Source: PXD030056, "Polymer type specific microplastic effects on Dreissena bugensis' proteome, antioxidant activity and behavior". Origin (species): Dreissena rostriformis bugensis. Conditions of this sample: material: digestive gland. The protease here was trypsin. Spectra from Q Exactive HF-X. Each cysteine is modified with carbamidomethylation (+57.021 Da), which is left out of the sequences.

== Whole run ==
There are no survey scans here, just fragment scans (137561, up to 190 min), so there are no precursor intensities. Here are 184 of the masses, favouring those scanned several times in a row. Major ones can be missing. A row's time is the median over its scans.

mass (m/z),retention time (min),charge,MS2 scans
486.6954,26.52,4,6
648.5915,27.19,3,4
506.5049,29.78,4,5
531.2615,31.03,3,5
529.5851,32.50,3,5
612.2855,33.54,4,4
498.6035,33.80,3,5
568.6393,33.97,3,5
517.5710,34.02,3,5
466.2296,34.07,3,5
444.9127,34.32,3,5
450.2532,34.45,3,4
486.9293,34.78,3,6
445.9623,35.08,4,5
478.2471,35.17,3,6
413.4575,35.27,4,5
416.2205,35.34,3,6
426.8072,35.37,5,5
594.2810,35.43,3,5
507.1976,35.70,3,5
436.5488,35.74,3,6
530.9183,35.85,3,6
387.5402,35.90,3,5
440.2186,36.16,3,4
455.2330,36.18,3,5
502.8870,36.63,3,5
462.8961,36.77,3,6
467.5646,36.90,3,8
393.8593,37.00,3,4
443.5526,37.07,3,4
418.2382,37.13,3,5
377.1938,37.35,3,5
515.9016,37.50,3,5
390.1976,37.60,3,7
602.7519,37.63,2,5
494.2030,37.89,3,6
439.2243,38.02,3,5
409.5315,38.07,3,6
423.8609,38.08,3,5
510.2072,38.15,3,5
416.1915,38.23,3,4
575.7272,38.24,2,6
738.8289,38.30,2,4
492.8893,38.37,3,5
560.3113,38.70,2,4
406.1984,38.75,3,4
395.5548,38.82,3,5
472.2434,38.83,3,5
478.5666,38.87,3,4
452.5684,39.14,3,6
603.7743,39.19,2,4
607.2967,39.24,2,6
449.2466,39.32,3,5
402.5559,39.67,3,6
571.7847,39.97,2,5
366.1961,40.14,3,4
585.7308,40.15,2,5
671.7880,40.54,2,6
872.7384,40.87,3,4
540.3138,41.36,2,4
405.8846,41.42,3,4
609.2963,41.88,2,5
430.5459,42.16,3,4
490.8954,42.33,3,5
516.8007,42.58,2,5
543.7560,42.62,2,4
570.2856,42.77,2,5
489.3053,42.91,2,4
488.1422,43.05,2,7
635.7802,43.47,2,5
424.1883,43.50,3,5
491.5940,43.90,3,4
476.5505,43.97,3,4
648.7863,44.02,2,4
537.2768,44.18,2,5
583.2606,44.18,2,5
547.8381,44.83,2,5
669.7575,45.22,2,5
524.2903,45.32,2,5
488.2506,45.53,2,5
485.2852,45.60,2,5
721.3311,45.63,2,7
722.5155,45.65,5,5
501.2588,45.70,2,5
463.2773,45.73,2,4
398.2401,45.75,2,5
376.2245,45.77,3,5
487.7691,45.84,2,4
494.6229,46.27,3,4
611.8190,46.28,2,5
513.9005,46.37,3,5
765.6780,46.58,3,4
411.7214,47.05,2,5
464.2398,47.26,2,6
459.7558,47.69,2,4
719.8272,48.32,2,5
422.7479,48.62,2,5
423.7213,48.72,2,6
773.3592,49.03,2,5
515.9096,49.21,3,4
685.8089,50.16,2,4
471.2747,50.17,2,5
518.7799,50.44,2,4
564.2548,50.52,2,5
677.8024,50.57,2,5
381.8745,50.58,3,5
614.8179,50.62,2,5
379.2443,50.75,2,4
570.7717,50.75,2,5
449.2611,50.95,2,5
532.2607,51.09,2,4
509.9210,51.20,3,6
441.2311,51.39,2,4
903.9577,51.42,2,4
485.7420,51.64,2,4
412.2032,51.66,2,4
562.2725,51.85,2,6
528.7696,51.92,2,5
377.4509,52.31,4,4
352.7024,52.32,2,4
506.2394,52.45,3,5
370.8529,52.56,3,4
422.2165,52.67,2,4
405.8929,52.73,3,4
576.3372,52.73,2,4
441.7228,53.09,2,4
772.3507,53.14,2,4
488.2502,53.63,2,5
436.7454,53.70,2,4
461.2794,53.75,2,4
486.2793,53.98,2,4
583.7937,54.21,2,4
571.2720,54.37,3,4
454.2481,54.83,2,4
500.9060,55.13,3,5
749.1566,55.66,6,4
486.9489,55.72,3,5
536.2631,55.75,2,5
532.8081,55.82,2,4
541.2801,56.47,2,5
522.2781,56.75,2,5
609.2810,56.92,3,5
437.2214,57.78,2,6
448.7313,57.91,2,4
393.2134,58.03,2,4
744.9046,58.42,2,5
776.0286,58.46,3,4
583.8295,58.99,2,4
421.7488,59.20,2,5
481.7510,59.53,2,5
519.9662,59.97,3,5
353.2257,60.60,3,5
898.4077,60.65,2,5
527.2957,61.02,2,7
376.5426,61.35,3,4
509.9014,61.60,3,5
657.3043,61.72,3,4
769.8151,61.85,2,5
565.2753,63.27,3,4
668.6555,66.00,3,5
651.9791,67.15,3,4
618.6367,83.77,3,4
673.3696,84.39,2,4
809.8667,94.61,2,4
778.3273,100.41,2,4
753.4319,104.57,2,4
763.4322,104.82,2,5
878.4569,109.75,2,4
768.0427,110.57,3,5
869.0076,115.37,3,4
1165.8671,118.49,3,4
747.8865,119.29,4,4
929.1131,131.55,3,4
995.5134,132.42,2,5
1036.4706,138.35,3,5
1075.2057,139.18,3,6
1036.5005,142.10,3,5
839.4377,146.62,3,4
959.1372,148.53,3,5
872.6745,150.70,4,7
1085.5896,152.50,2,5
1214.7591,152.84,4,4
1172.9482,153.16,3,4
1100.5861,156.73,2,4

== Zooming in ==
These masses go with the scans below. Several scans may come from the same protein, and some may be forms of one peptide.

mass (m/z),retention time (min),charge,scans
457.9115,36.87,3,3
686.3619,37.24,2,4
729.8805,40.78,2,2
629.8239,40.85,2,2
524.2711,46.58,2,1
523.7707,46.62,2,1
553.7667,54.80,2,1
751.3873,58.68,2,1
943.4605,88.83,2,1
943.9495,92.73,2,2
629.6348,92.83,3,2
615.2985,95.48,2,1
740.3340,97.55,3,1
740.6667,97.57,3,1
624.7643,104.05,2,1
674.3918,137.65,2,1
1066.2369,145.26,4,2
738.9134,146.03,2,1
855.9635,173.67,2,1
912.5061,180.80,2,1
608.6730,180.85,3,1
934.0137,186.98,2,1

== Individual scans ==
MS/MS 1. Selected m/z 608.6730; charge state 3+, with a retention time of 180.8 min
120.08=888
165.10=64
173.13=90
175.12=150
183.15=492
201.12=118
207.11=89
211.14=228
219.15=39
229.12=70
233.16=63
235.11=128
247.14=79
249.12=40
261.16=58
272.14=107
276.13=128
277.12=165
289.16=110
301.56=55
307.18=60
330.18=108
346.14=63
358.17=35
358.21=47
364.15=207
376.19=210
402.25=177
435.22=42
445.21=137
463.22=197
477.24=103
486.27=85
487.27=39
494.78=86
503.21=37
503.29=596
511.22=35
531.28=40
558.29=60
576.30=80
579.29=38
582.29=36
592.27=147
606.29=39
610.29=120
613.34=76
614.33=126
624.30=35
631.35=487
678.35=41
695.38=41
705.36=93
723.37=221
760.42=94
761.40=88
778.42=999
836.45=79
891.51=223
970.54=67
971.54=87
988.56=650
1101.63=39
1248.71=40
Rank 1: ISFEVFLPIFQTINR, high, 99%
Protein: EF-hand domain-containing protein (DPMN_078217, A0A9D4BQB1, Dreissena polymorpha)
Peak assignments:
- y1, 175.12
- y2, 289.16
- y3, 402.25
- y4, 503.29
- y5, 631.35
- y6, 778.42
- y7, 891.51
- y8, 988.56
- y8²⁺, 494.78
- y9, 1101.63
- y10, 1248.71
- b2, 201.12
- b4, 477.24
- b5, 576.30
- b6, 723.37
- b7, 836.45
- y2-NH3, 272.14
- y5-H2O, 613.34
- y5-NH3, 614.33
- y5-H2O²⁺, 307.18
- y6-H2O, 760.42
- y8-H2O, 970.54
- b3-H2O, 330.18
- b5-H2O, 558.29
- b6-H2O, 705.36
- a2, 173.13
- a6, 695.38
- int(LP-CO), 183.15
- int(SF-CO), 207.11
- int(LP), 211.14
- int(VF-CO), 219.15
- int(EV), 229.12
- int(FL-CO), 233.16
- int(SF), 235.11
- int(VF), 247.14
- int(FE-CO), 249.12
- int(FL), 261.16
- int(FQ), 276.13
- int(FE), 277.12
- int(SFE-H2O), 346.14
- int(FLP), 358.21
- int(SFE), 364.15
- int(FEV), 376.19
- int(SFEV), 463.22
- int(PIFQ), 486.27
- Imm-F, 120.08

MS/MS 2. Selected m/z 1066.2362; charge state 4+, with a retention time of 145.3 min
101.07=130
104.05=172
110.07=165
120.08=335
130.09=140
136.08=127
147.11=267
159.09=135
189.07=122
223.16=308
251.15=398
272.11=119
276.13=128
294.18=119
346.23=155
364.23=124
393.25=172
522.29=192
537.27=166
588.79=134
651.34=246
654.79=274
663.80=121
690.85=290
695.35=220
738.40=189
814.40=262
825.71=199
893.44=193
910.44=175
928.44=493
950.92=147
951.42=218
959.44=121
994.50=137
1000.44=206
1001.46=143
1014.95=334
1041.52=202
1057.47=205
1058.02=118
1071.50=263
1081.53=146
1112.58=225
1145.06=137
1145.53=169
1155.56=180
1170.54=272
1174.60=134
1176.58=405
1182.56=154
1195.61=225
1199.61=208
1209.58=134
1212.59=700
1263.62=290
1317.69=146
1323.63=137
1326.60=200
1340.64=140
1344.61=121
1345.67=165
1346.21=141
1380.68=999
Rank 1: HILTCLGDKLTDEECDQLFQGMEDAQGNINYEEFVK picked at isotope +2, fairly high, 85%
Protein: EF-hand domain-containing protein (DPMN_078217, A0A9D4BQB1, Dreissena polymorpha)
Peak assignments:
- y1, 147.11
- y3, 393.25
- y4, 522.29
- y5, 651.34
- y6, 814.40
- y7, 928.44
- y8, 1041.52
- y9, 1155.56
- y10, 1212.59
- y11, 1340.64
- b2, 251.15
- b3, 364.23
- b6, 738.40
- b8, 910.44
- b16²⁺, 950.92
- b17²⁺, 1014.95
- b18²⁺, 1071.50
- y1-NH3, 130.09
- y11-NH3, 1323.63
- b3-H2O, 346.23
- a2, 223.16
- int(GM), 189.07
- int(FQ), 276.13
- Imm-Q, 101.07
- Imm-M, 104.05
- Imm-H, 110.07
- Imm-F, 120.08
- Imm-Y, 136.08
- b16²⁺ iso1, 951.42

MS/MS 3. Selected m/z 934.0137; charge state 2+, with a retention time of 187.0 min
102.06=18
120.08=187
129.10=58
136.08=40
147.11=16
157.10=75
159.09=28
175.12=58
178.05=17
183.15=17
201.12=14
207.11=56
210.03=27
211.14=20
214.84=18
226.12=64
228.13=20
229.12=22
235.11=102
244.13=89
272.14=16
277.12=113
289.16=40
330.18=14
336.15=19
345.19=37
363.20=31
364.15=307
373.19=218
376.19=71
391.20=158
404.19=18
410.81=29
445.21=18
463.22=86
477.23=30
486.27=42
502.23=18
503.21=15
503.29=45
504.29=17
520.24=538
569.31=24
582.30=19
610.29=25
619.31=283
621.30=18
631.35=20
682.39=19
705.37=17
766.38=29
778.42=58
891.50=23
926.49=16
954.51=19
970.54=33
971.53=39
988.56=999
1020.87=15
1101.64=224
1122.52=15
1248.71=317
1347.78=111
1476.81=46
Relative to scan 1, this peptide measures about 43.02 Da heavier. Recurring here: that scan's y2, y4, y5, y6, y7, y8, y9 and y10. Shifted by that mass: that scan's b4 to 520.24, b5 to 619.31, b6 to 766.38.
Rank 1: [Carbamyl]-ISFEVFLPIFQTINR, fairly high, 90%
Protein: EF-hand domain-containing protein (DPMN_078217, A0A9D4BQB1, Dreissena polymorpha)
Peak assignments:
- y1, 175.12
- y2, 289.16
- y4, 503.29
- y5, 631.35
- y6, 778.42
- y7, 891.50
- y8, 988.56
- y9, 1101.64
- y10, 1248.71
- y11, 1347.78
- y12, 1476.81
- b1, 157.10
- b2, 244.13
- b3, 391.20
- b4, 520.24
- b5, 619.31
- b6, 766.38
- y2-NH3, 272.14
- y4-NH3, 486.27
- y8-H2O, 970.54
- y8-NH3, 971.53
- b2-H2O, 226.12
- b3-H2O, 373.19
- b4-H2O, 502.23
- a1, 129.10
- a3, 363.20
- int(LP-CO), 183.15
- int(EV-CO), 201.12
- int(SF-CO), 207.11
- int(LP), 211.14
- int(IN), 228.13
- int(EV), 229.12
- int(SF), 235.11
- int(FE), 277.12
- int(SFE), 364.15
- int(FEV), 376.19
- int(SFEV), 463.22
- Imm-E, 102.06
- Imm-F, 120.08

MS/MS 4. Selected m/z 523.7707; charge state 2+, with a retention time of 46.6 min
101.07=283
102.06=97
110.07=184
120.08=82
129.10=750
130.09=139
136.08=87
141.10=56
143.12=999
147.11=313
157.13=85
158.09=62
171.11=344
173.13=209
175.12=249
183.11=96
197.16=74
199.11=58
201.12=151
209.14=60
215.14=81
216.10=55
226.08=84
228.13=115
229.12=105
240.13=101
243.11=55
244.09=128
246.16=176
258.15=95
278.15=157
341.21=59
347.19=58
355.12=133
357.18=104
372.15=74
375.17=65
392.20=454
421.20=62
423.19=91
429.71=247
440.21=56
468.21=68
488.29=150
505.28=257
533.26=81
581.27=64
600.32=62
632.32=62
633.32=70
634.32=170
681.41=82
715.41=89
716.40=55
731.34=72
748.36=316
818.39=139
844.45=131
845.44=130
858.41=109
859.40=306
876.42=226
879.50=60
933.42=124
Rank 1: AVQNEINMK, high, 99%
Protein: Mitochondrial import inner membrane translocase subunit (DPMN_044062, A0A9D4HYE0, Dreissena polymorpha)
Peak assignments:
- y1, 147.11
- y2, 278.15
- y3, 392.20
- y4, 505.28
- y5, 634.32
- y6, 748.36
- y7, 876.42
- b2, 171.11
- y1-H2O, 129.10
- y1-NH3, 130.09
- y3-NH3, 375.17
- y6-NH3, 731.34
- y7-H2O, 858.41
- y7-NH3, 859.40
- y7-H2O²⁺, 429.71
- a2, 143.12
- int(NE-CO), 216.10
- int(NE-H2O), 226.08
- int(VQ), 228.13
- int(QN), 243.11
- int(NE), 244.09
- int(NEI), 357.18
- int(QNE), 372.15
- Imm-Q, 101.07
- Imm-E, 102.06

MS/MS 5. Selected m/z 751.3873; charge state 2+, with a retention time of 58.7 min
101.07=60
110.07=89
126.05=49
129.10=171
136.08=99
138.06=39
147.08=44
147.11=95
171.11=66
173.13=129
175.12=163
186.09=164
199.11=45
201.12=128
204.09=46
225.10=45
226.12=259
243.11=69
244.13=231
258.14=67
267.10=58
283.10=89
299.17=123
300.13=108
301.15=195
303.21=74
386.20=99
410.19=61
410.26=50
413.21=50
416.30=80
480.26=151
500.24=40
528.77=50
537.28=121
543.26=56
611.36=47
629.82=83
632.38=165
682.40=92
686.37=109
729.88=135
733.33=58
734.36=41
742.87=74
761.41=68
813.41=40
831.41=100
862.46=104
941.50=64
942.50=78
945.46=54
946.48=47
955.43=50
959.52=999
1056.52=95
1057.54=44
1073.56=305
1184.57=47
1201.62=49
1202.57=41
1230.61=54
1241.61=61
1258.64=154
Rank 1: [Carbamyl]-SLGQNPTESEIRK, fairly high, 85%
Protein: EF-hand domain-containing protein (DPMN_078217, A0A9D4BQB1, Dreissena polymorpha)
Peak assignments:
- y1, 147.11
- y2, 303.21
- y3, 416.30
- y5, 632.38
- y6, 761.41
- y7, 862.46
- y8, 959.52
- y8²⁺, 480.26
- y9, 1073.56
- y9²⁺, 537.28
- y10, 1201.62
- y11, 1258.64
- y11²⁺, 629.82
- y12²⁺, 686.37
- b2, 244.13
- b3, 301.15
- b5, 543.26
- y1-H2O, 129.10
- y8-H2O, 941.50
- y8-NH3, 942.50
- y9-NH3, 1056.52
- y9-NH3²⁺, 528.77
- y11-NH3, 1241.61
- b2-H2O, 226.12
- parent-NH3²⁺, 742.87
- int(LG), 171.11
- int(GQ), 186.09
- int(PT), 199.11
- int(QN), 243.11
- int(LGQ), 299.17
- int(GQN), 300.13
- int(LGQN), 413.21
- Imm-Q, 101.07

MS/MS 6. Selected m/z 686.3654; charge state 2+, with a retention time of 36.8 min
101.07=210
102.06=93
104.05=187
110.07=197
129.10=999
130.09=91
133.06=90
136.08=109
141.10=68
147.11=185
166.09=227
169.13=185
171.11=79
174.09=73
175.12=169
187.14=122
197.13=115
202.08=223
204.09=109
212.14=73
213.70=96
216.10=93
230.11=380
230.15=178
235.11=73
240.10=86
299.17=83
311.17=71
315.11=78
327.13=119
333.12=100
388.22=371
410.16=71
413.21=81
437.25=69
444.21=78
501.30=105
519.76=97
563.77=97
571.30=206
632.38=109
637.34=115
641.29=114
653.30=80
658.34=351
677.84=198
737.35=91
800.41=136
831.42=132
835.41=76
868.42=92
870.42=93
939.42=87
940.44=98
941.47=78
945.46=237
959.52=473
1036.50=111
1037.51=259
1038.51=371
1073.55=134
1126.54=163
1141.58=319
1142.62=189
Compared with scan 5, this peptide measures about 130.04 Da lighter. The peaks in common include that scan's y1, y5, y8 and y9. Moved by the same mass: scan 5's b3 to 171.11 (b2 here), b5 to 413.21 (b4 here).
Rank 1: LGQNPTESEIRK, medium, 80%
Protein: EF-hand domain-containing protein (DPMN_078217, A0A9D4BQB1, Dreissena polymorpha), if the peptide is right
Peak assignments:
- y1, 147.11
- y5, 632.38
- y8, 959.52
- y9, 1073.55
- b2, 171.11
- b3, 299.17
- b4, 413.21
- y1-H2O, 129.10
- y1-NH3, 130.09
- Imm-Q, 101.07
- Imm-E, 102.06

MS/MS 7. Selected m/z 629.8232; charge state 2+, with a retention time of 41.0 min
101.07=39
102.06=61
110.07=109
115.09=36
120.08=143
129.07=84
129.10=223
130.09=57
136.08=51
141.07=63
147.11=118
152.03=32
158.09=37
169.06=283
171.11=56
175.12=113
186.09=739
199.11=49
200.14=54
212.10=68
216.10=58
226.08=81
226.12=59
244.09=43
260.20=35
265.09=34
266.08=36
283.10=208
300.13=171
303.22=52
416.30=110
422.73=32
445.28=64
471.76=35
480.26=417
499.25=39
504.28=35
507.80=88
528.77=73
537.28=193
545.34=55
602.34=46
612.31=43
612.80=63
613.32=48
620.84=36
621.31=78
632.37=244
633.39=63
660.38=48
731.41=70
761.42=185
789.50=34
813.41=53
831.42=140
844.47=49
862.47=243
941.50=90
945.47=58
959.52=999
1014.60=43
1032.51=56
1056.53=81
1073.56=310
Against scan 5, this peptide measures about 243.13 Da lighter. Shared peaks include scan 5's y3, y5, y6, y7, y8, y8²⁺, y9 and y9²⁺. Moved by the same mass: scan 5's b5 to 300.13 (b3 here).
Rank 1: GQNPTESEIRK, high, 99%
Protein: EF-hand domain-containing protein (DPMN_078217, A0A9D4BQB1, Dreissena polymorpha)
Peak assignments:
- y1, 147.11
- y2, 303.22
- y3, 416.30
- y4, 545.34
- y5, 632.37
- y6, 761.42
- y7, 862.47
- y8, 959.52
- y8²⁺, 480.26
- y9, 1073.56
- y9²⁺, 537.28
- b2, 186.09
- b3, 300.13
- y1-H2O, 129.10
- y1-NH3, 130.09
- y7-H2O²⁺, 422.73
- y8-H2O, 941.50
- y9-NH3, 1056.53
- y9-NH3²⁺, 528.77
- b2-NH3, 169.06
- b3-NH3, 283.10
- a2, 158.09
- parent-NH3²⁺, 621.31
- int(PT-CO), 171.11
- int(PT), 199.11
- int(NP), 212.10
- Imm-Q, 101.07
- Imm-E, 102.06

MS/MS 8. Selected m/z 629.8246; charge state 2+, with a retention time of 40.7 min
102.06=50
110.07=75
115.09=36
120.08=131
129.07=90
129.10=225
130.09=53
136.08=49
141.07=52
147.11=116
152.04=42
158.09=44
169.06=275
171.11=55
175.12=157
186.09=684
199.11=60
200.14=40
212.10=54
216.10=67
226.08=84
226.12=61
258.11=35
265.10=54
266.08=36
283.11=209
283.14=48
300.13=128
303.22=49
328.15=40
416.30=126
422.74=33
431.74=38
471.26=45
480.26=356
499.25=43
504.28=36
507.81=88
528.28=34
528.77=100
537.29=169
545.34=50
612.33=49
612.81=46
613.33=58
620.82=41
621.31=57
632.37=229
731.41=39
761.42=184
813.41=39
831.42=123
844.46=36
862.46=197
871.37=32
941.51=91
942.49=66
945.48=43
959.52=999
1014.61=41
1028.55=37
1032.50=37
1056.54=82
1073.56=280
Same precursor as scan 7 and at about the same time. Recurring here: that scan's y4, y5, y6, y7, y8, y8²⁺, y9 and y9²⁺.
Rank 1: GQNPTESEIRK, high, 99%
Protein: EF-hand domain-containing protein (DPMN_078217, A0A9D4BQB1, Dreissena polymorpha)
Peak assignments:
- y1, 147.11
- y2, 303.22
- y3, 416.30
- y4, 545.34
- y5, 632.37
- y6, 761.42
- y7, 862.46
- y7²⁺, 431.74
- y8, 959.52
- y8²⁺, 480.26
- y9, 1073.56
- y9²⁺, 537.29
- b2, 186.09
- b3, 300.13
- y1-H2O, 129.10
- y1-NH3, 130.09
- y7-H2O, 844.46
- y7-H2O²⁺, 422.74
- y8-H2O, 941.51
- y8-NH3, 942.49
- y8-H2O²⁺, 471.26
- y9-NH3, 1056.54
- y9-H2O²⁺, 528.28
- y9-NH3²⁺, 528.77
- b2-NH3, 169.06
- b3-NH3, 283.11
- a2, 158.09
- parent-H2O²⁺, 620.82
- parent-NH3²⁺, 621.31
- int(PT-CO), 171.11
- int(PT), 199.11
- int(NP), 212.10
- Imm-E, 102.06

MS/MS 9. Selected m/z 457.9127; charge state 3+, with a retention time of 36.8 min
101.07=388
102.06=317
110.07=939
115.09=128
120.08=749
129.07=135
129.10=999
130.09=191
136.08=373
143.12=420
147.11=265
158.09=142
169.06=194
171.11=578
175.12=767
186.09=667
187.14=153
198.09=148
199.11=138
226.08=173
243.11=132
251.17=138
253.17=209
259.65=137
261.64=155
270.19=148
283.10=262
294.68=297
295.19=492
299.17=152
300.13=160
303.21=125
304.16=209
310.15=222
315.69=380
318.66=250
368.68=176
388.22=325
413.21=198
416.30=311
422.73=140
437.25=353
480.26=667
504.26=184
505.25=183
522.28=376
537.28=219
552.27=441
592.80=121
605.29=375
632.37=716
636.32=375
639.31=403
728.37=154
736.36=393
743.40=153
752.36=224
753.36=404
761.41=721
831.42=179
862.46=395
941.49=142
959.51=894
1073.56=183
Against scan 8, the neutral mass is about 113.08 Da heavier. Recurring here: scan 8's y3, y5, y6, y7, y8, y8²⁺, y9 and y9²⁺. Moved by the same mass: scan 8's b2 to 299.17 (b3 here), b3 to 413.21 (b4 here).
Rank 1: LGQNPTESEIRK, high, 99%
Protein: EF-hand domain-containing protein (DPMN_078217, A0A9D4BQB1, Dreissena polymorpha)
Peak assignments:
- y1, 147.11
- y2, 303.21
- y3, 416.30
- y5, 632.37
- y6, 761.41
- y7, 862.46
- y8, 959.51
- y8²⁺, 480.26
- y9, 1073.56
- y9²⁺, 537.28
- b2, 171.11
- b3, 299.17
- b4, 413.21
- y1-H2O, 129.10
- y1-NH3, 130.09
- y6-H2O, 743.40
- y7-H2O²⁺, 422.73
- y10-NH3²⁺, 592.80
- a2, 143.12
- int(GQN), 300.13
- Imm-Q, 101.07
- Imm-E, 102.06

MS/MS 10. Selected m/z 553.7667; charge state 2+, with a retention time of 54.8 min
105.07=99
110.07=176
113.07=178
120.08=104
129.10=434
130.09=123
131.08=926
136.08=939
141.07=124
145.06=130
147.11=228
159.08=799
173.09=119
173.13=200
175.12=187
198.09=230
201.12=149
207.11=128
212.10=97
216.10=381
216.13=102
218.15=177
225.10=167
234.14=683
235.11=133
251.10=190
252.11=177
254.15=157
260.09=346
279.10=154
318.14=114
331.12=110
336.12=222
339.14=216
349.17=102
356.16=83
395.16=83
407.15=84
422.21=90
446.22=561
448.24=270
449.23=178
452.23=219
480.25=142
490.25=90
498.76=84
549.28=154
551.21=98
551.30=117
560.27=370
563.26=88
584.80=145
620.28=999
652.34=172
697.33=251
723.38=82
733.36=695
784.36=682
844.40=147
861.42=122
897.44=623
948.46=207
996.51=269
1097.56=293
Rank 1: SASQLGDCLR, high, 99%
Protein: EF-hand domain-containing protein (DPMN_078217, A0A9D4BQB1, Dreissena polymorpha)
Peak assignments:
- y1, 175.12
- y3, 448.24
- y4, 563.26
- y5, 620.28
- y6, 733.36
- y7, 861.42
- y8, 948.46
- b2, 159.08
- y7-NH3, 844.40
- y7-H2O²⁺, 422.21
- b2-H2O, 141.07
- b4-H2O, 356.16
- a2, 131.08

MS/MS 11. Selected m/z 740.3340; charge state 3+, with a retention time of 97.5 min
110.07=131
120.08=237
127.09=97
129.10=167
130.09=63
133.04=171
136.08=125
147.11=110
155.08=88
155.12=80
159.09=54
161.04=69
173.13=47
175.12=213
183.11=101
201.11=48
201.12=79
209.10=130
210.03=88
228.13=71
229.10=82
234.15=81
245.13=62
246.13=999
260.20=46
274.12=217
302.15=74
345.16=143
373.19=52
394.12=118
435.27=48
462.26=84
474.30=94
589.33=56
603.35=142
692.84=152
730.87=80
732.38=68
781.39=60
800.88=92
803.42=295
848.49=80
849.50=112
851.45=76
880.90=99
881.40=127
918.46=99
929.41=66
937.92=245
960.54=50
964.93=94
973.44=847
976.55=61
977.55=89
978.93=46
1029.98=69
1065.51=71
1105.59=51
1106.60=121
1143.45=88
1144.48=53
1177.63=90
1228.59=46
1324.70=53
Rank 1: CLANCTDRYFDAEELVSR, high, 99%
Protein: Mitochondrial import inner membrane translocase subunit (DPMN_044062, A0A9D4HYE0, Dreissena polymorpha)
Peak assignments:
- y1, 175.12
- y4, 474.30
- y5, 603.35
- y6, 732.38
- y7, 803.42
- y8, 918.46
- y9, 1065.51
- y10, 1228.59
- y11²⁺, 692.84
- y13²⁺, 800.88
- y14²⁺, 880.90
- y15²⁺, 937.92
- y16²⁺, 973.44
- y17²⁺, 1029.98
- b2, 274.12
- b3, 345.16
- y2-NH3, 245.13
- y15-NH3²⁺, 929.41
- y16-NH3²⁺, 964.93
- a1, 133.04
- a2, 246.13
- Imm-F, 120.08
- Imm-Y, 136.08
- y14²⁺ iso1, 881.40

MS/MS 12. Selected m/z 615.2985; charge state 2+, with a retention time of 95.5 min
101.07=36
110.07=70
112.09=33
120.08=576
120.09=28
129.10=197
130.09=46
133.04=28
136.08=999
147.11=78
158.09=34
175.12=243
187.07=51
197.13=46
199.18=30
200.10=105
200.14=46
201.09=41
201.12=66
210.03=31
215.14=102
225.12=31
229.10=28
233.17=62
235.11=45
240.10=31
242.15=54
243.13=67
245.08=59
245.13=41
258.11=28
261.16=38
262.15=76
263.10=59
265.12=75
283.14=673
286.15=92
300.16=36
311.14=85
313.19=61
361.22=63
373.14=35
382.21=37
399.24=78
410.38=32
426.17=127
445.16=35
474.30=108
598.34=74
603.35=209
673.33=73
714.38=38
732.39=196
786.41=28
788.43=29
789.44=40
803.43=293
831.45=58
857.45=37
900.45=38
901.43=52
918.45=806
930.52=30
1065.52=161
Rank 1: YFDAEELVSR picked at isotope +1, high, 99%
Protein: Mitochondrial import inner membrane translocase subunit (DPMN_044062, A0A9D4HYE0, Dreissena polymorpha)
Peak assignments:
- y1, 175.12
- y2, 262.15
- y3, 361.22
- y4, 474.30
- y5, 603.35
- y6, 732.39
- y7, 803.43
- y8, 918.45
- y9, 1065.52
- b2, 311.14
- b3, 426.17
- y1-NH3, 158.09
- y2-NH3, 245.13
- y6-H2O, 714.38
- y8-H2O, 900.45
- y8-NH3, 901.43
- a2, 283.14
- int(DA), 187.07
- int(AE), 201.09
- int(EL-CO), 215.14
- int(EL-H2O), 225.12
- int(FD-CO), 235.11
- int(EL), 243.13
- int(FD), 263.10
- int(DAEE), 445.16
- Imm-R-NH3, 112.09
- Imm-F, 120.08
- Imm-Y, 136.08

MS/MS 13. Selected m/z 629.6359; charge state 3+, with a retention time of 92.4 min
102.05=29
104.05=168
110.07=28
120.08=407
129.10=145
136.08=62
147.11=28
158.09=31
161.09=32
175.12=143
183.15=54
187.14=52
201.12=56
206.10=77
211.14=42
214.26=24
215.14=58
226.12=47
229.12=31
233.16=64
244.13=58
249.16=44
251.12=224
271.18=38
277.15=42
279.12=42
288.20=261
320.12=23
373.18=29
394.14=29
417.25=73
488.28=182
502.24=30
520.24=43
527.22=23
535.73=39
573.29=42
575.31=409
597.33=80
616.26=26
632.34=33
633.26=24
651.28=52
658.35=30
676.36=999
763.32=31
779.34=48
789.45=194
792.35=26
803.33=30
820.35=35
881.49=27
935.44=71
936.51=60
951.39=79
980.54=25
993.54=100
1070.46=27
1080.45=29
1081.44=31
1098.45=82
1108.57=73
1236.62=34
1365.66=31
Rank 1: MFDKEQN[Deamidated]GFITSAELR, high, 99%
Protein: EF-hand domain-containing protein (DPMN_078217, A0A9D4BQB1, Dreissena polymorpha)
Peak assignments:
- y1, 175.12
- y2, 288.20
- y3, 417.25
- y4, 488.28
- y5, 575.31
- y6, 676.36
- y7, 789.45
- y8, 936.51
- y9, 993.54
- y10, 1108.57
- y11, 1236.62
- y12, 1365.66
- b2, 279.12
- b3, 394.14
- b5, 651.28
- b6, 779.34
- b8, 951.39
- b9, 1098.45
- y1-NH3, 158.09
- y2-NH3, 271.18
- y6-H2O, 658.35
- b9-H2O, 1080.45
- a2, 251.12
- a9, 1070.46
- int(IT-CO), 187.14
- int(IT), 215.14
- int(DK), 244.13
- int(N[Deamidated]GF), 320.12
- int(FDKE), 520.24
- Imm-E, 102.05
- Imm-M, 104.05
- Imm-F, 120.08

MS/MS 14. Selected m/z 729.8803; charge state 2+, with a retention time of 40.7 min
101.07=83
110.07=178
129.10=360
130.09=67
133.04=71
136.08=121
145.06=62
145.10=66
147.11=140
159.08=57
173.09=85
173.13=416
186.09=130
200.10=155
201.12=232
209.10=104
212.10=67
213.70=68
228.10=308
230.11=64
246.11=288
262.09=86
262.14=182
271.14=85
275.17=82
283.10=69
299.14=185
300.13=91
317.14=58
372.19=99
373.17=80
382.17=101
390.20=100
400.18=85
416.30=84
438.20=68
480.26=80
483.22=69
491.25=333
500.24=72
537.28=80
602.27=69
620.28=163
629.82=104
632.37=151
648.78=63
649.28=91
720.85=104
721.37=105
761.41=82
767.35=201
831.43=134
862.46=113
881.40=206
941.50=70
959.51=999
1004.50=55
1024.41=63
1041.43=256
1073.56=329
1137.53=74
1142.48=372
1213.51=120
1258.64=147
Relative to scan 5, this peptide measures about 43.01 Da lighter. Recurring here: that scan's y6, y7, y8, y8²⁺, y9, y9²⁺, y11 and y11²⁺. Moved by the same mass: that scan's b5 to 500.24.
Rank 1: SLGQNPTESEIRK, high, 99%
Protein: EF-hand domain-containing protein (DPMN_078217, A0A9D4BQB1, Dreissena polymorpha)
Peak assignments:
- y1, 147.11
- y3, 416.30
- y5, 632.37
- y6, 761.41
- y7, 862.46
- y8, 959.51
- y8²⁺, 480.26
- y9, 1073.56
- y9²⁺, 537.28
- y11, 1258.64
- y11²⁺, 629.82
- b2, 201.12
- b5, 500.24
- y1-H2O, 129.10
- y1-NH3, 130.09
- y8-H2O, 941.50
- b5-NH3, 483.22
- a2, 173.13
- parent-NH3²⁺, 721.37
- int(GQN), 300.13
- Imm-Q, 101.07

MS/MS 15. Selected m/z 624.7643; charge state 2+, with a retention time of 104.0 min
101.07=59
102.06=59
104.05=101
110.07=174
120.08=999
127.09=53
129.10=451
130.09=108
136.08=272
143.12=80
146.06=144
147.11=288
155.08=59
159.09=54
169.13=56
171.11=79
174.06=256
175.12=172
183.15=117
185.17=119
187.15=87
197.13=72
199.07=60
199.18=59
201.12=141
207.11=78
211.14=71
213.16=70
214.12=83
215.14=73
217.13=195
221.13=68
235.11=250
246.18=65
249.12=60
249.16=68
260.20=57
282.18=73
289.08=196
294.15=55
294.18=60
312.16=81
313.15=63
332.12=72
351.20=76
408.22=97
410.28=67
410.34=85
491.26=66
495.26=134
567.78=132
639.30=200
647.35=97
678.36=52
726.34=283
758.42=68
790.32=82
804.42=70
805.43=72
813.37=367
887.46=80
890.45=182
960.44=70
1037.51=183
Rank 1: [Acetyl]-MDFSSGSSGGFK, high, 99%
Protein: Mitochondrial import inner membrane translocase subunit (DPMN_044062, A0A9D4HYE0, Dreissena polymorpha)
Peak assignments:
- y1, 147.11
- y2, 294.18
- y3, 351.20
- y4, 408.22
- y5, 495.26
- y7, 639.30
- y8, 726.34
- y9, 813.37
- y10, 960.44
- b1, 174.06
- b2, 289.08
- y1-H2O, 129.10
- y1-NH3, 130.09
- a1, 146.06
- int(FS-CO), 207.11
- int(FS), 235.11
- Imm-M, 104.05
- Imm-F, 120.08

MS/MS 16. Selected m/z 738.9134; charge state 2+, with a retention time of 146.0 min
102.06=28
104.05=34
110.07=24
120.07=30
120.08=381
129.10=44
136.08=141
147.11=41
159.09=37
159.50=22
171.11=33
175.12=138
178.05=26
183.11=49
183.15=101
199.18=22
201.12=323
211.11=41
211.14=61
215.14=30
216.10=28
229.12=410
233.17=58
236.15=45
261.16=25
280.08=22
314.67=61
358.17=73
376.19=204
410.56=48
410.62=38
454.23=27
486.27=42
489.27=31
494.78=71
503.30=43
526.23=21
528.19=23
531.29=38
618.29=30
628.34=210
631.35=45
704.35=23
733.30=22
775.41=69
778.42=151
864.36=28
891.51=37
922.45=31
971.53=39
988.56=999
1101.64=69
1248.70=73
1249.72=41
Against scan 1, the neutral mass is about 347.18 Da lighter. The peaks in common include scan 1's y4, y5, y6, y7, y8, y8²⁺, y9 and y10. Shifted by that mass: scan 1's b5 to 229.12 (b2 here), b6 to 376.19 (b3 here), b7 to 489.27 (b4 here).
Rank 1: EVFLPIFQTINR, high, 99%
Protein: EF-hand domain-containing protein (DPMN_078217, A0A9D4BQB1, Dreissena polymorpha)
Peak assignments:
- y1, 175.12
- y4, 503.30
- y5, 631.35
- y6, 778.42
- y7, 891.51
- y8, 988.56
- y8²⁺, 494.78
- y9, 1101.64
- y10, 1248.70
- b2, 229.12
- b3, 376.19
- b4, 489.27
- y4-NH3, 486.27
- y8-NH3, 971.53
- b2-H2O, 211.11
- b3-H2O, 358.17
- a1, 102.06
- a2, 201.12
- int(LP-CO), 183.15
- int(LP), 211.14
- int(TI), 215.14
- int(FL-CO), 233.17
- int(FL), 261.16
- Imm-F, 120.08

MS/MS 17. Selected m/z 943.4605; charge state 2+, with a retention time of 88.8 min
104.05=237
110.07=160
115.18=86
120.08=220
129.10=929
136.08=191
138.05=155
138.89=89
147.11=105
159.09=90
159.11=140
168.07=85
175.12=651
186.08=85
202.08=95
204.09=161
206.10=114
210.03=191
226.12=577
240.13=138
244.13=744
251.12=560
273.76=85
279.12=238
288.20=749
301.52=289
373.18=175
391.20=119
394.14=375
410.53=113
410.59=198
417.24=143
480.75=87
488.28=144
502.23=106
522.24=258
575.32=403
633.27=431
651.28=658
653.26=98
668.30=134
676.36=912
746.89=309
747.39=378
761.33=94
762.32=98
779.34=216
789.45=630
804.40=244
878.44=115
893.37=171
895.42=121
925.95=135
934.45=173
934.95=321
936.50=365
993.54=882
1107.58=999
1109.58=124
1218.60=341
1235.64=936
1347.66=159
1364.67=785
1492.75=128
Against scan 13, this peptide measures about 0.98 Da lighter. Shared peaks include scan 13's y1, y2, y3, y4, y5, y6, y7 and y9. Shifted by that mass: that scan's y10 to 1107.58, y11 to 1235.64, y12 to 1364.67.
Rank 1: MFDKEQNGFITSAELR, high, 99%
Protein: EF-hand domain-containing protein (DPMN_078217, A0A9D4BQB1, Dreissena polymorpha)
Peak assignments:
- y1, 175.12
- y2, 288.20
- y3, 417.24
- y4, 488.28
- y5, 575.32
- y6, 676.36
- y7, 789.45
- y9, 993.54
- y10, 1107.58
- y11, 1235.64
- y12, 1364.67
- y13²⁺, 746.89
- y14²⁺, 804.40
- b2, 279.12
- b3, 394.14
- b4, 522.24
- b5, 651.28
- b6, 779.34
- b7, 893.37
- y12-NH3, 1347.66
- b5-H2O, 633.27
- b6-H2O, 761.33
- a2, 251.12
- parent-H2O²⁺, 934.45
- parent-NH3²⁺, 934.95
- int(DK), 244.13
- int(FDK), 391.20
- Imm-M, 104.05
- Imm-F, 120.08
- y13²⁺ iso1, 747.39

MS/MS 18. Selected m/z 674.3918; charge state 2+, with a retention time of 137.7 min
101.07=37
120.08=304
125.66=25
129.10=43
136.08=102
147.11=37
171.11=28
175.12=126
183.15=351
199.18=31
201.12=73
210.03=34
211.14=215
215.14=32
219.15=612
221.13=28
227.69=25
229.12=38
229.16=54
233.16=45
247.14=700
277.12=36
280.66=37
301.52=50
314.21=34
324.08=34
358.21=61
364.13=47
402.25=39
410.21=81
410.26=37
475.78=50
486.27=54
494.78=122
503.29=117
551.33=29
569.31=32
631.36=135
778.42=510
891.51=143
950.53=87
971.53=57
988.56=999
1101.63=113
Relative to scan 16, this peptide measures about 129.04 Da lighter. Shared peaks include scan 16's y1, y4, y5, y6, y7, y8, y8²⁺ and y9. Moved by the same mass: that scan's b3 to 247.14 (b2 here).
Rank 1: VFLPIFQTINR, high, 99%
Protein: EF-hand domain-containing protein (DPMN_078217, A0A9D4BQB1, Dreissena polymorpha)
Peak assignments:
- y1, 175.12
- y3, 402.25
- y4, 503.29
- y5, 631.36
- y6, 778.42
- y7, 891.51
- y8, 988.56
- y8²⁺, 494.78
- y9, 1101.63
- y9²⁺, 551.33
- b2, 247.14
- y4-NH3, 486.27
- y8-NH3, 971.53
- a2, 219.15
- int(LP-CO), 183.15
- int(LP), 211.14
- int(TI), 215.14
- int(FLP), 358.21
- Imm-Q, 101.07
- Imm-F, 120.08

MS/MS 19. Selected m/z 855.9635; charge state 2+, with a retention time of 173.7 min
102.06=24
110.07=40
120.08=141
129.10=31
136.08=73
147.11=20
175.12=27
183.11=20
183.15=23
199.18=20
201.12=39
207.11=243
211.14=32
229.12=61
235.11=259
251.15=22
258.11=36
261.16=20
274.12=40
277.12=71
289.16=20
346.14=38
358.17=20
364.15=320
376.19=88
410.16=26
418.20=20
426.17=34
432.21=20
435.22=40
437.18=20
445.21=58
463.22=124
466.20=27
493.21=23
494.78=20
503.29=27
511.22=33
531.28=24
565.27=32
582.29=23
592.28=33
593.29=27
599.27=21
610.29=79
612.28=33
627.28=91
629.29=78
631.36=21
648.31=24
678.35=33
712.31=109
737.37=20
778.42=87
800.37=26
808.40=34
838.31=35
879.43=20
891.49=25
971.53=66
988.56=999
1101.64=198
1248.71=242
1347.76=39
Against scan 1, this peptide measures about 113.08 Da lighter. Shared peaks include scan 1's y1, y2, y4, y6, y8, y8²⁺, y9 and y10. Moved by the same mass: that scan's b4 to 364.15 (b3 here), b5 to 463.22 (b4 here), b6 to 610.29 (b5 here).
Rank 1: SFEVFLPIFQTINR, high, 99%
Protein: EF-hand domain-containing protein (DPMN_078217, A0A9D4BQB1, Dreissena polymorpha)
Peak assignments:
- y1, 175.12
- y2, 289.16
- y4, 503.29
- y6, 778.42
- y8, 988.56
- y8²⁺, 494.78
- y9, 1101.64
- y10, 1248.71
- b2, 235.11
- b3, 364.15
- b4, 463.22
- b5, 610.29
- y8-NH3, 971.53
- b3-H2O, 346.14
- b4-H2O, 445.21
- b5-H2O, 592.28
- a2, 207.11
- a4, 435.22
- a5, 582.29
- int(LP-CO), 183.15
- int(EV-CO), 201.12
- int(LP), 211.14
- int(EV), 229.12
- int(FL), 261.16
- int(FE), 277.12
- int(FEV-H2O), 358.17
- int(FEV), 376.19
- Imm-E, 102.06
- Imm-F, 120.08

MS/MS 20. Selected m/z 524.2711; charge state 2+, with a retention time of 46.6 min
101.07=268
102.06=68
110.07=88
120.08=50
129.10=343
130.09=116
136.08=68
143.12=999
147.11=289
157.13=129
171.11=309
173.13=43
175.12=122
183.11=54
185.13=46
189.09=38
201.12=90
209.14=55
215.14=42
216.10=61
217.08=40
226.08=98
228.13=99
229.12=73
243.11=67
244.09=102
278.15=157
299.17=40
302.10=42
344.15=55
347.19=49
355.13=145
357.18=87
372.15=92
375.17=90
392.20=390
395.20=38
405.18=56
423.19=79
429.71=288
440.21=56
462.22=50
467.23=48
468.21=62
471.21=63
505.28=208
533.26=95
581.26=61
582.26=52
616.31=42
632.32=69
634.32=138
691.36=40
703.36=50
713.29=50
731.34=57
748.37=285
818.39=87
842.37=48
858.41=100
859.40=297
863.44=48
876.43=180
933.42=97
Rank 1: AVQNEINMK picked at isotope +1, high, 99%
Protein: Mitochondrial import inner membrane translocase subunit (DPMN_044062, A0A9D4HYE0, Dreissena polymorpha)
Peak assignments:
- y1, 147.11
- y2, 278.15
- y3, 392.20
- y4, 505.28
- y5, 634.32
- y6, 748.37
- y7, 876.43
- b2, 171.11
- b3, 299.17
- y1-H2O, 129.10
- y1-NH3, 130.09
- y3-NH3, 375.17
- y5-H2O, 616.31
- y6-NH3, 731.34
- y7-H2O, 858.41
- y7-NH3, 859.40
- y7-H2O²⁺, 429.71
- b4-H2O, 395.20
- a2, 143.12
- int(NE-CO), 216.10
- int(NE-H2O), 226.08
- int(VQ), 228.13
- int(QN), 243.11
- int(NE), 244.09
- int(NEI), 357.18
- int(QNE), 372.15
- Imm-Q, 101.07
- Imm-E, 102.06

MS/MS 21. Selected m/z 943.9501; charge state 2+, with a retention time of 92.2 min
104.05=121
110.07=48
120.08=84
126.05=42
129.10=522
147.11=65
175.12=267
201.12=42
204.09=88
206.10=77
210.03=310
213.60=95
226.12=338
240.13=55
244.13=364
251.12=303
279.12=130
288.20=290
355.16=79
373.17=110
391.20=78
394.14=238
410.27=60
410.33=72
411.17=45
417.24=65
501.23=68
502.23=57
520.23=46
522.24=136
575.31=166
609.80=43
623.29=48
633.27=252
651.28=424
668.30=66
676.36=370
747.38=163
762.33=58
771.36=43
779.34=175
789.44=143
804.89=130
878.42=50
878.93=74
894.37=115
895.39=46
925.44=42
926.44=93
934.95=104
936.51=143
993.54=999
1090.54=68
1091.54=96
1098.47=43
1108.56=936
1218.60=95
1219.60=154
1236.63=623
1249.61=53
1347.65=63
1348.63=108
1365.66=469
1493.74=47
Same neutral mass as scan 13, in a different charge state and at about the same time. Shared peaks include that scan's y5, y6, y7, y8, y9, y10, y11 and y12.
Rank 1: MFDKEQN[Deamidated]GFITSAELR, high, 99%
Protein: EF-hand domain-containing protein (DPMN_078217, A0A9D4BQB1, Dreissena polymorpha)
Peak assignments:
- y1, 175.12
- y2, 288.20
- y3, 417.24
- y5, 575.31
- y6, 676.36
- y7, 789.44
- y8, 936.51
- y9, 993.54
- y10, 1108.56
- y11, 1236.63
- y12, 1365.66
- y13, 1493.74
- y13²⁺, 747.38
- y14²⁺, 804.89
- y15²⁺, 878.42
- b2, 279.12
- b3, 394.14
- b4, 522.24
- b5, 651.28
- b6, 779.34
- b7, 894.37
- y10-H2O, 1090.54
- y10-NH3, 1091.54
- y11-H2O, 1218.60
- y11-NH3, 1219.60
- y11-H2O²⁺, 609.80
- y12-H2O, 1347.65
- y12-NH3, 1348.63
- b5-H2O, 633.27
- a2, 251.12
- a5, 623.29
- parent-H2O²⁺, 934.95
- int(DK), 244.13
- int(DKE-H2O), 355.16
- int(DKE), 373.17
- int(FDK), 391.20
- int(DKEQ), 501.23
- Imm-M, 104.05
- Imm-F, 120.08
- y15²⁺ iso1, 878.93

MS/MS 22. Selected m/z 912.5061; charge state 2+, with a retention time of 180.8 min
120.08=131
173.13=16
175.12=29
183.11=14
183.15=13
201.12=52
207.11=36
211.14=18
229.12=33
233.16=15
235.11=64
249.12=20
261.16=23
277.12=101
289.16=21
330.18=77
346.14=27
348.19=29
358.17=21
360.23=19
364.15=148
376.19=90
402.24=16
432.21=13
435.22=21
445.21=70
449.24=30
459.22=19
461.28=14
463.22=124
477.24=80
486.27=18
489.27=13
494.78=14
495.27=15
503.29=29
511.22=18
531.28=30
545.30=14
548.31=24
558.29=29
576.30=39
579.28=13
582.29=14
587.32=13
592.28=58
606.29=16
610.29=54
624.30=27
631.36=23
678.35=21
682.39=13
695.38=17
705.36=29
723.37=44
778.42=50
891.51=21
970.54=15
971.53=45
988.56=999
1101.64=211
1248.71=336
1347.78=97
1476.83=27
Same neutral mass as scan 1, at another charge and at about the same time. The peaks in common include scan 1's y4, y5, y6, y7, y8, y8²⁺, y9 and y10.
Rank 1: ISFEVFLPIFQTINR, high, 99%
Protein: EF-hand domain-containing protein (DPMN_078217, A0A9D4BQB1, Dreissena polymorpha)
Peak assignments:
- y1, 175.12
- y2, 289.16
- y3, 402.24
- y4, 503.29
- y5, 631.36
- y6, 778.42
- y7, 891.51
- y8, 988.56
- y8²⁺, 494.78
- y9, 1101.64
- y10, 1248.71
- y11, 1347.78
- y12, 1476.83
- b2, 201.12
- b3, 348.19
- b4, 477.24
- b5, 576.30
- b6, 723.37
- y4-NH3, 486.27
- y8-H2O, 970.54
- y8-NH3, 971.53
- b2-H2O, 183.11
- b3-H2O, 330.18
- b4-H2O, 459.22
- b5-H2O, 558.29
- b6-H2O, 705.36
- a2, 173.13
- a4, 449.24
- a5, 548.31
- a6, 695.38
- int(LP-CO), 183.15
- int(SF-CO), 207.11
- int(LP), 211.14
- int(EV), 229.12
- int(FL-CO), 233.16
- int(SF), 235.11
- int(FE-CO), 249.12
- int(FL), 261.16
- int(FE), 277.12
- int(SFE-H2O), 346.14
- int(FEV-H2O), 358.17
- int(VFL), 360.23
- int(SFE), 364.15
- int(FEV), 376.19
- int(SFEV), 463.22
- int(EVFL), 489.27
- int(PIFQT), 587.32
- Imm-F, 120.08

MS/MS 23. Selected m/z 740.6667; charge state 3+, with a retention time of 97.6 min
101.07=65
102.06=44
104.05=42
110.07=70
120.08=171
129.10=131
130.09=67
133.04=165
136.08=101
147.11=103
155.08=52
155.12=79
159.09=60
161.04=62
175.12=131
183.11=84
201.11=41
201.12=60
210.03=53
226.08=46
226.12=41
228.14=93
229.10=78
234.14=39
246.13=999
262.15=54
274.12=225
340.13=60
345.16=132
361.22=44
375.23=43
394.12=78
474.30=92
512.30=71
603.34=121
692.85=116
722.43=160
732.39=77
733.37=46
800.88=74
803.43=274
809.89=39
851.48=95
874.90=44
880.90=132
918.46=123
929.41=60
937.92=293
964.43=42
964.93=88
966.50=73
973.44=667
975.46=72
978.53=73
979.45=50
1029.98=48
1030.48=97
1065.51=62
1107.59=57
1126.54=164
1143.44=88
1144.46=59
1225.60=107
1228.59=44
Rank 1: CLANCTDRYFDAEELVSR picked at isotope +1, high, 99%
Protein: Mitochondrial import inner membrane translocase subunit (DPMN_044062, A0A9D4HYE0, Dreissena polymorpha)
Peak assignments:
- y1, 175.12
- y2, 262.15
- y3, 361.22
- y4, 474.30
- y5, 603.34
- y6, 732.39
- y7, 803.43
- y8, 918.46
- y9, 1065.51
- y10, 1228.59
- y11²⁺, 692.85
- y13²⁺, 800.88
- y14²⁺, 880.90
- y15²⁺, 937.92
- y16²⁺, 973.44
- y17²⁺, 1029.98
- b2, 274.12
- b3, 345.16
- y15-NH3²⁺, 929.41
- y16-H2O²⁺, 964.43
- y16-NH3²⁺, 964.93
- a1, 133.04
- a2, 246.13
- Imm-E, 102.06
- Imm-F, 120.08
- Imm-Y, 136.08
- y17²⁺ iso1, 1030.48

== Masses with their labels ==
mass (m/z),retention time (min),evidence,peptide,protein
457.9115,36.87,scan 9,LGQNPTESEIRK,EF-hand domain-containing protein (A0A9D4BQB1)
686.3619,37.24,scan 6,LGQNPTESEIRK (uncertain),"EF-hand domain-containing protein (A0A9D4BQB1), if the peptide is right"
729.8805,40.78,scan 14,SLGQNPTESEIRK,EF-hand domain-containing protein (A0A9D4BQB1)
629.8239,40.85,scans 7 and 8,GQNPTESEIRK,EF-hand domain-containing protein (A0A9D4BQB1)
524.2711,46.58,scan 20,AVQNEINMK picked at isotope +1,Mitochondrial import inner membrane translocase subunit (A0A9D4HYE0)
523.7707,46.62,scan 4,AVQNEINMK,Mitochondrial import inner membrane translocase subunit (A0A9D4HYE0)
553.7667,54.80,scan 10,SASQLGDCLR,EF-hand domain-containing protein (A0A9D4BQB1)
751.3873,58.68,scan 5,[Carbamyl]-SLGQNPTESEIRK,EF-hand domain-containing protein (A0A9D4BQB1)
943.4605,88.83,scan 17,MFDKEQNGFITSAELR,EF-hand domain-containing protein (A0A9D4BQB1)
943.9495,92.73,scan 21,MFDKEQN[Deamidated]GFITSAELR,EF-hand domain-containing protein (A0A9D4BQB1)
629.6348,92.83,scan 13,MFDKEQN[Deamidated]GFITSAELR,EF-hand domain-containing protein (A0A9D4BQB1)
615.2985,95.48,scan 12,YFDAEELVSR picked at isotope +1,Mitochondrial import inner membrane translocase subunit (A0A9D4HYE0)
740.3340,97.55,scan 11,CLANCTDRYFDAEELVSR,Mitochondrial import inner membrane translocase subunit (A0A9D4HYE0)
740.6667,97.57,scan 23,CLANCTDRYFDAEELVSR picked at isotope +1,Mitochondrial import inner membrane translocase subunit (A0A9D4HYE0)
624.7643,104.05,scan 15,[Acetyl]-MDFSSGSSGGFK,Mitochondrial import inner membrane translocase subunit (A0A9D4HYE0)
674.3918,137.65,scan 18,VFLPIFQTINR,EF-hand domain-containing protein (A0A9D4BQB1)
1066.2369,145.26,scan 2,HILTCLGDKLTDEECDQLFQGMEDAQGNINYEEFVK picked at isotope +2,EF-hand domain-containing protein (A0A9D4BQB1)
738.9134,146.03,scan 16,EVFLPIFQTINR,EF-hand domain-containing protein (A0A9D4BQB1)
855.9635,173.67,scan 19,SFEVFLPIFQTINR,EF-hand domain-containing protein (A0A9D4BQB1)
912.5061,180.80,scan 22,ISFEVFLPIFQTINR,EF-hand domain-containing protein (A0A9D4BQB1)
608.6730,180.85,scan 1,ISFEVFLPIFQTINR,EF-hand domain-containing protein (A0A9D4BQB1)
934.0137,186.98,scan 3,[Carbamyl]-ISFEVFLPIFQTINR,EF-hand domain-containing protein (A0A9D4BQB1)

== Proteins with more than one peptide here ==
- Scans 1, 2, 3, 5, 7, 8, 9, 10, 13, 14, 16, 17, 18, 19, 21 and 22: 10 peptides of EF-hand domain-containing protein (DPMN_078217, A0A9D4BQB1, Dreissena polymorpha). These scans cover residues 28-50, 61-75 and 91-142 of its 147 residues. Scan 6 may belong here too.
- Scans 4, 11, 12, 15, 20 and 23: 4 peptides of Mitochondrial import inner membrane translocase subunit (DPMN_044062, A0A9D4HYE0, Dreissena polymorpha). These scans cover residues 1-12, 22-30 and 62-79 of its 91 residues.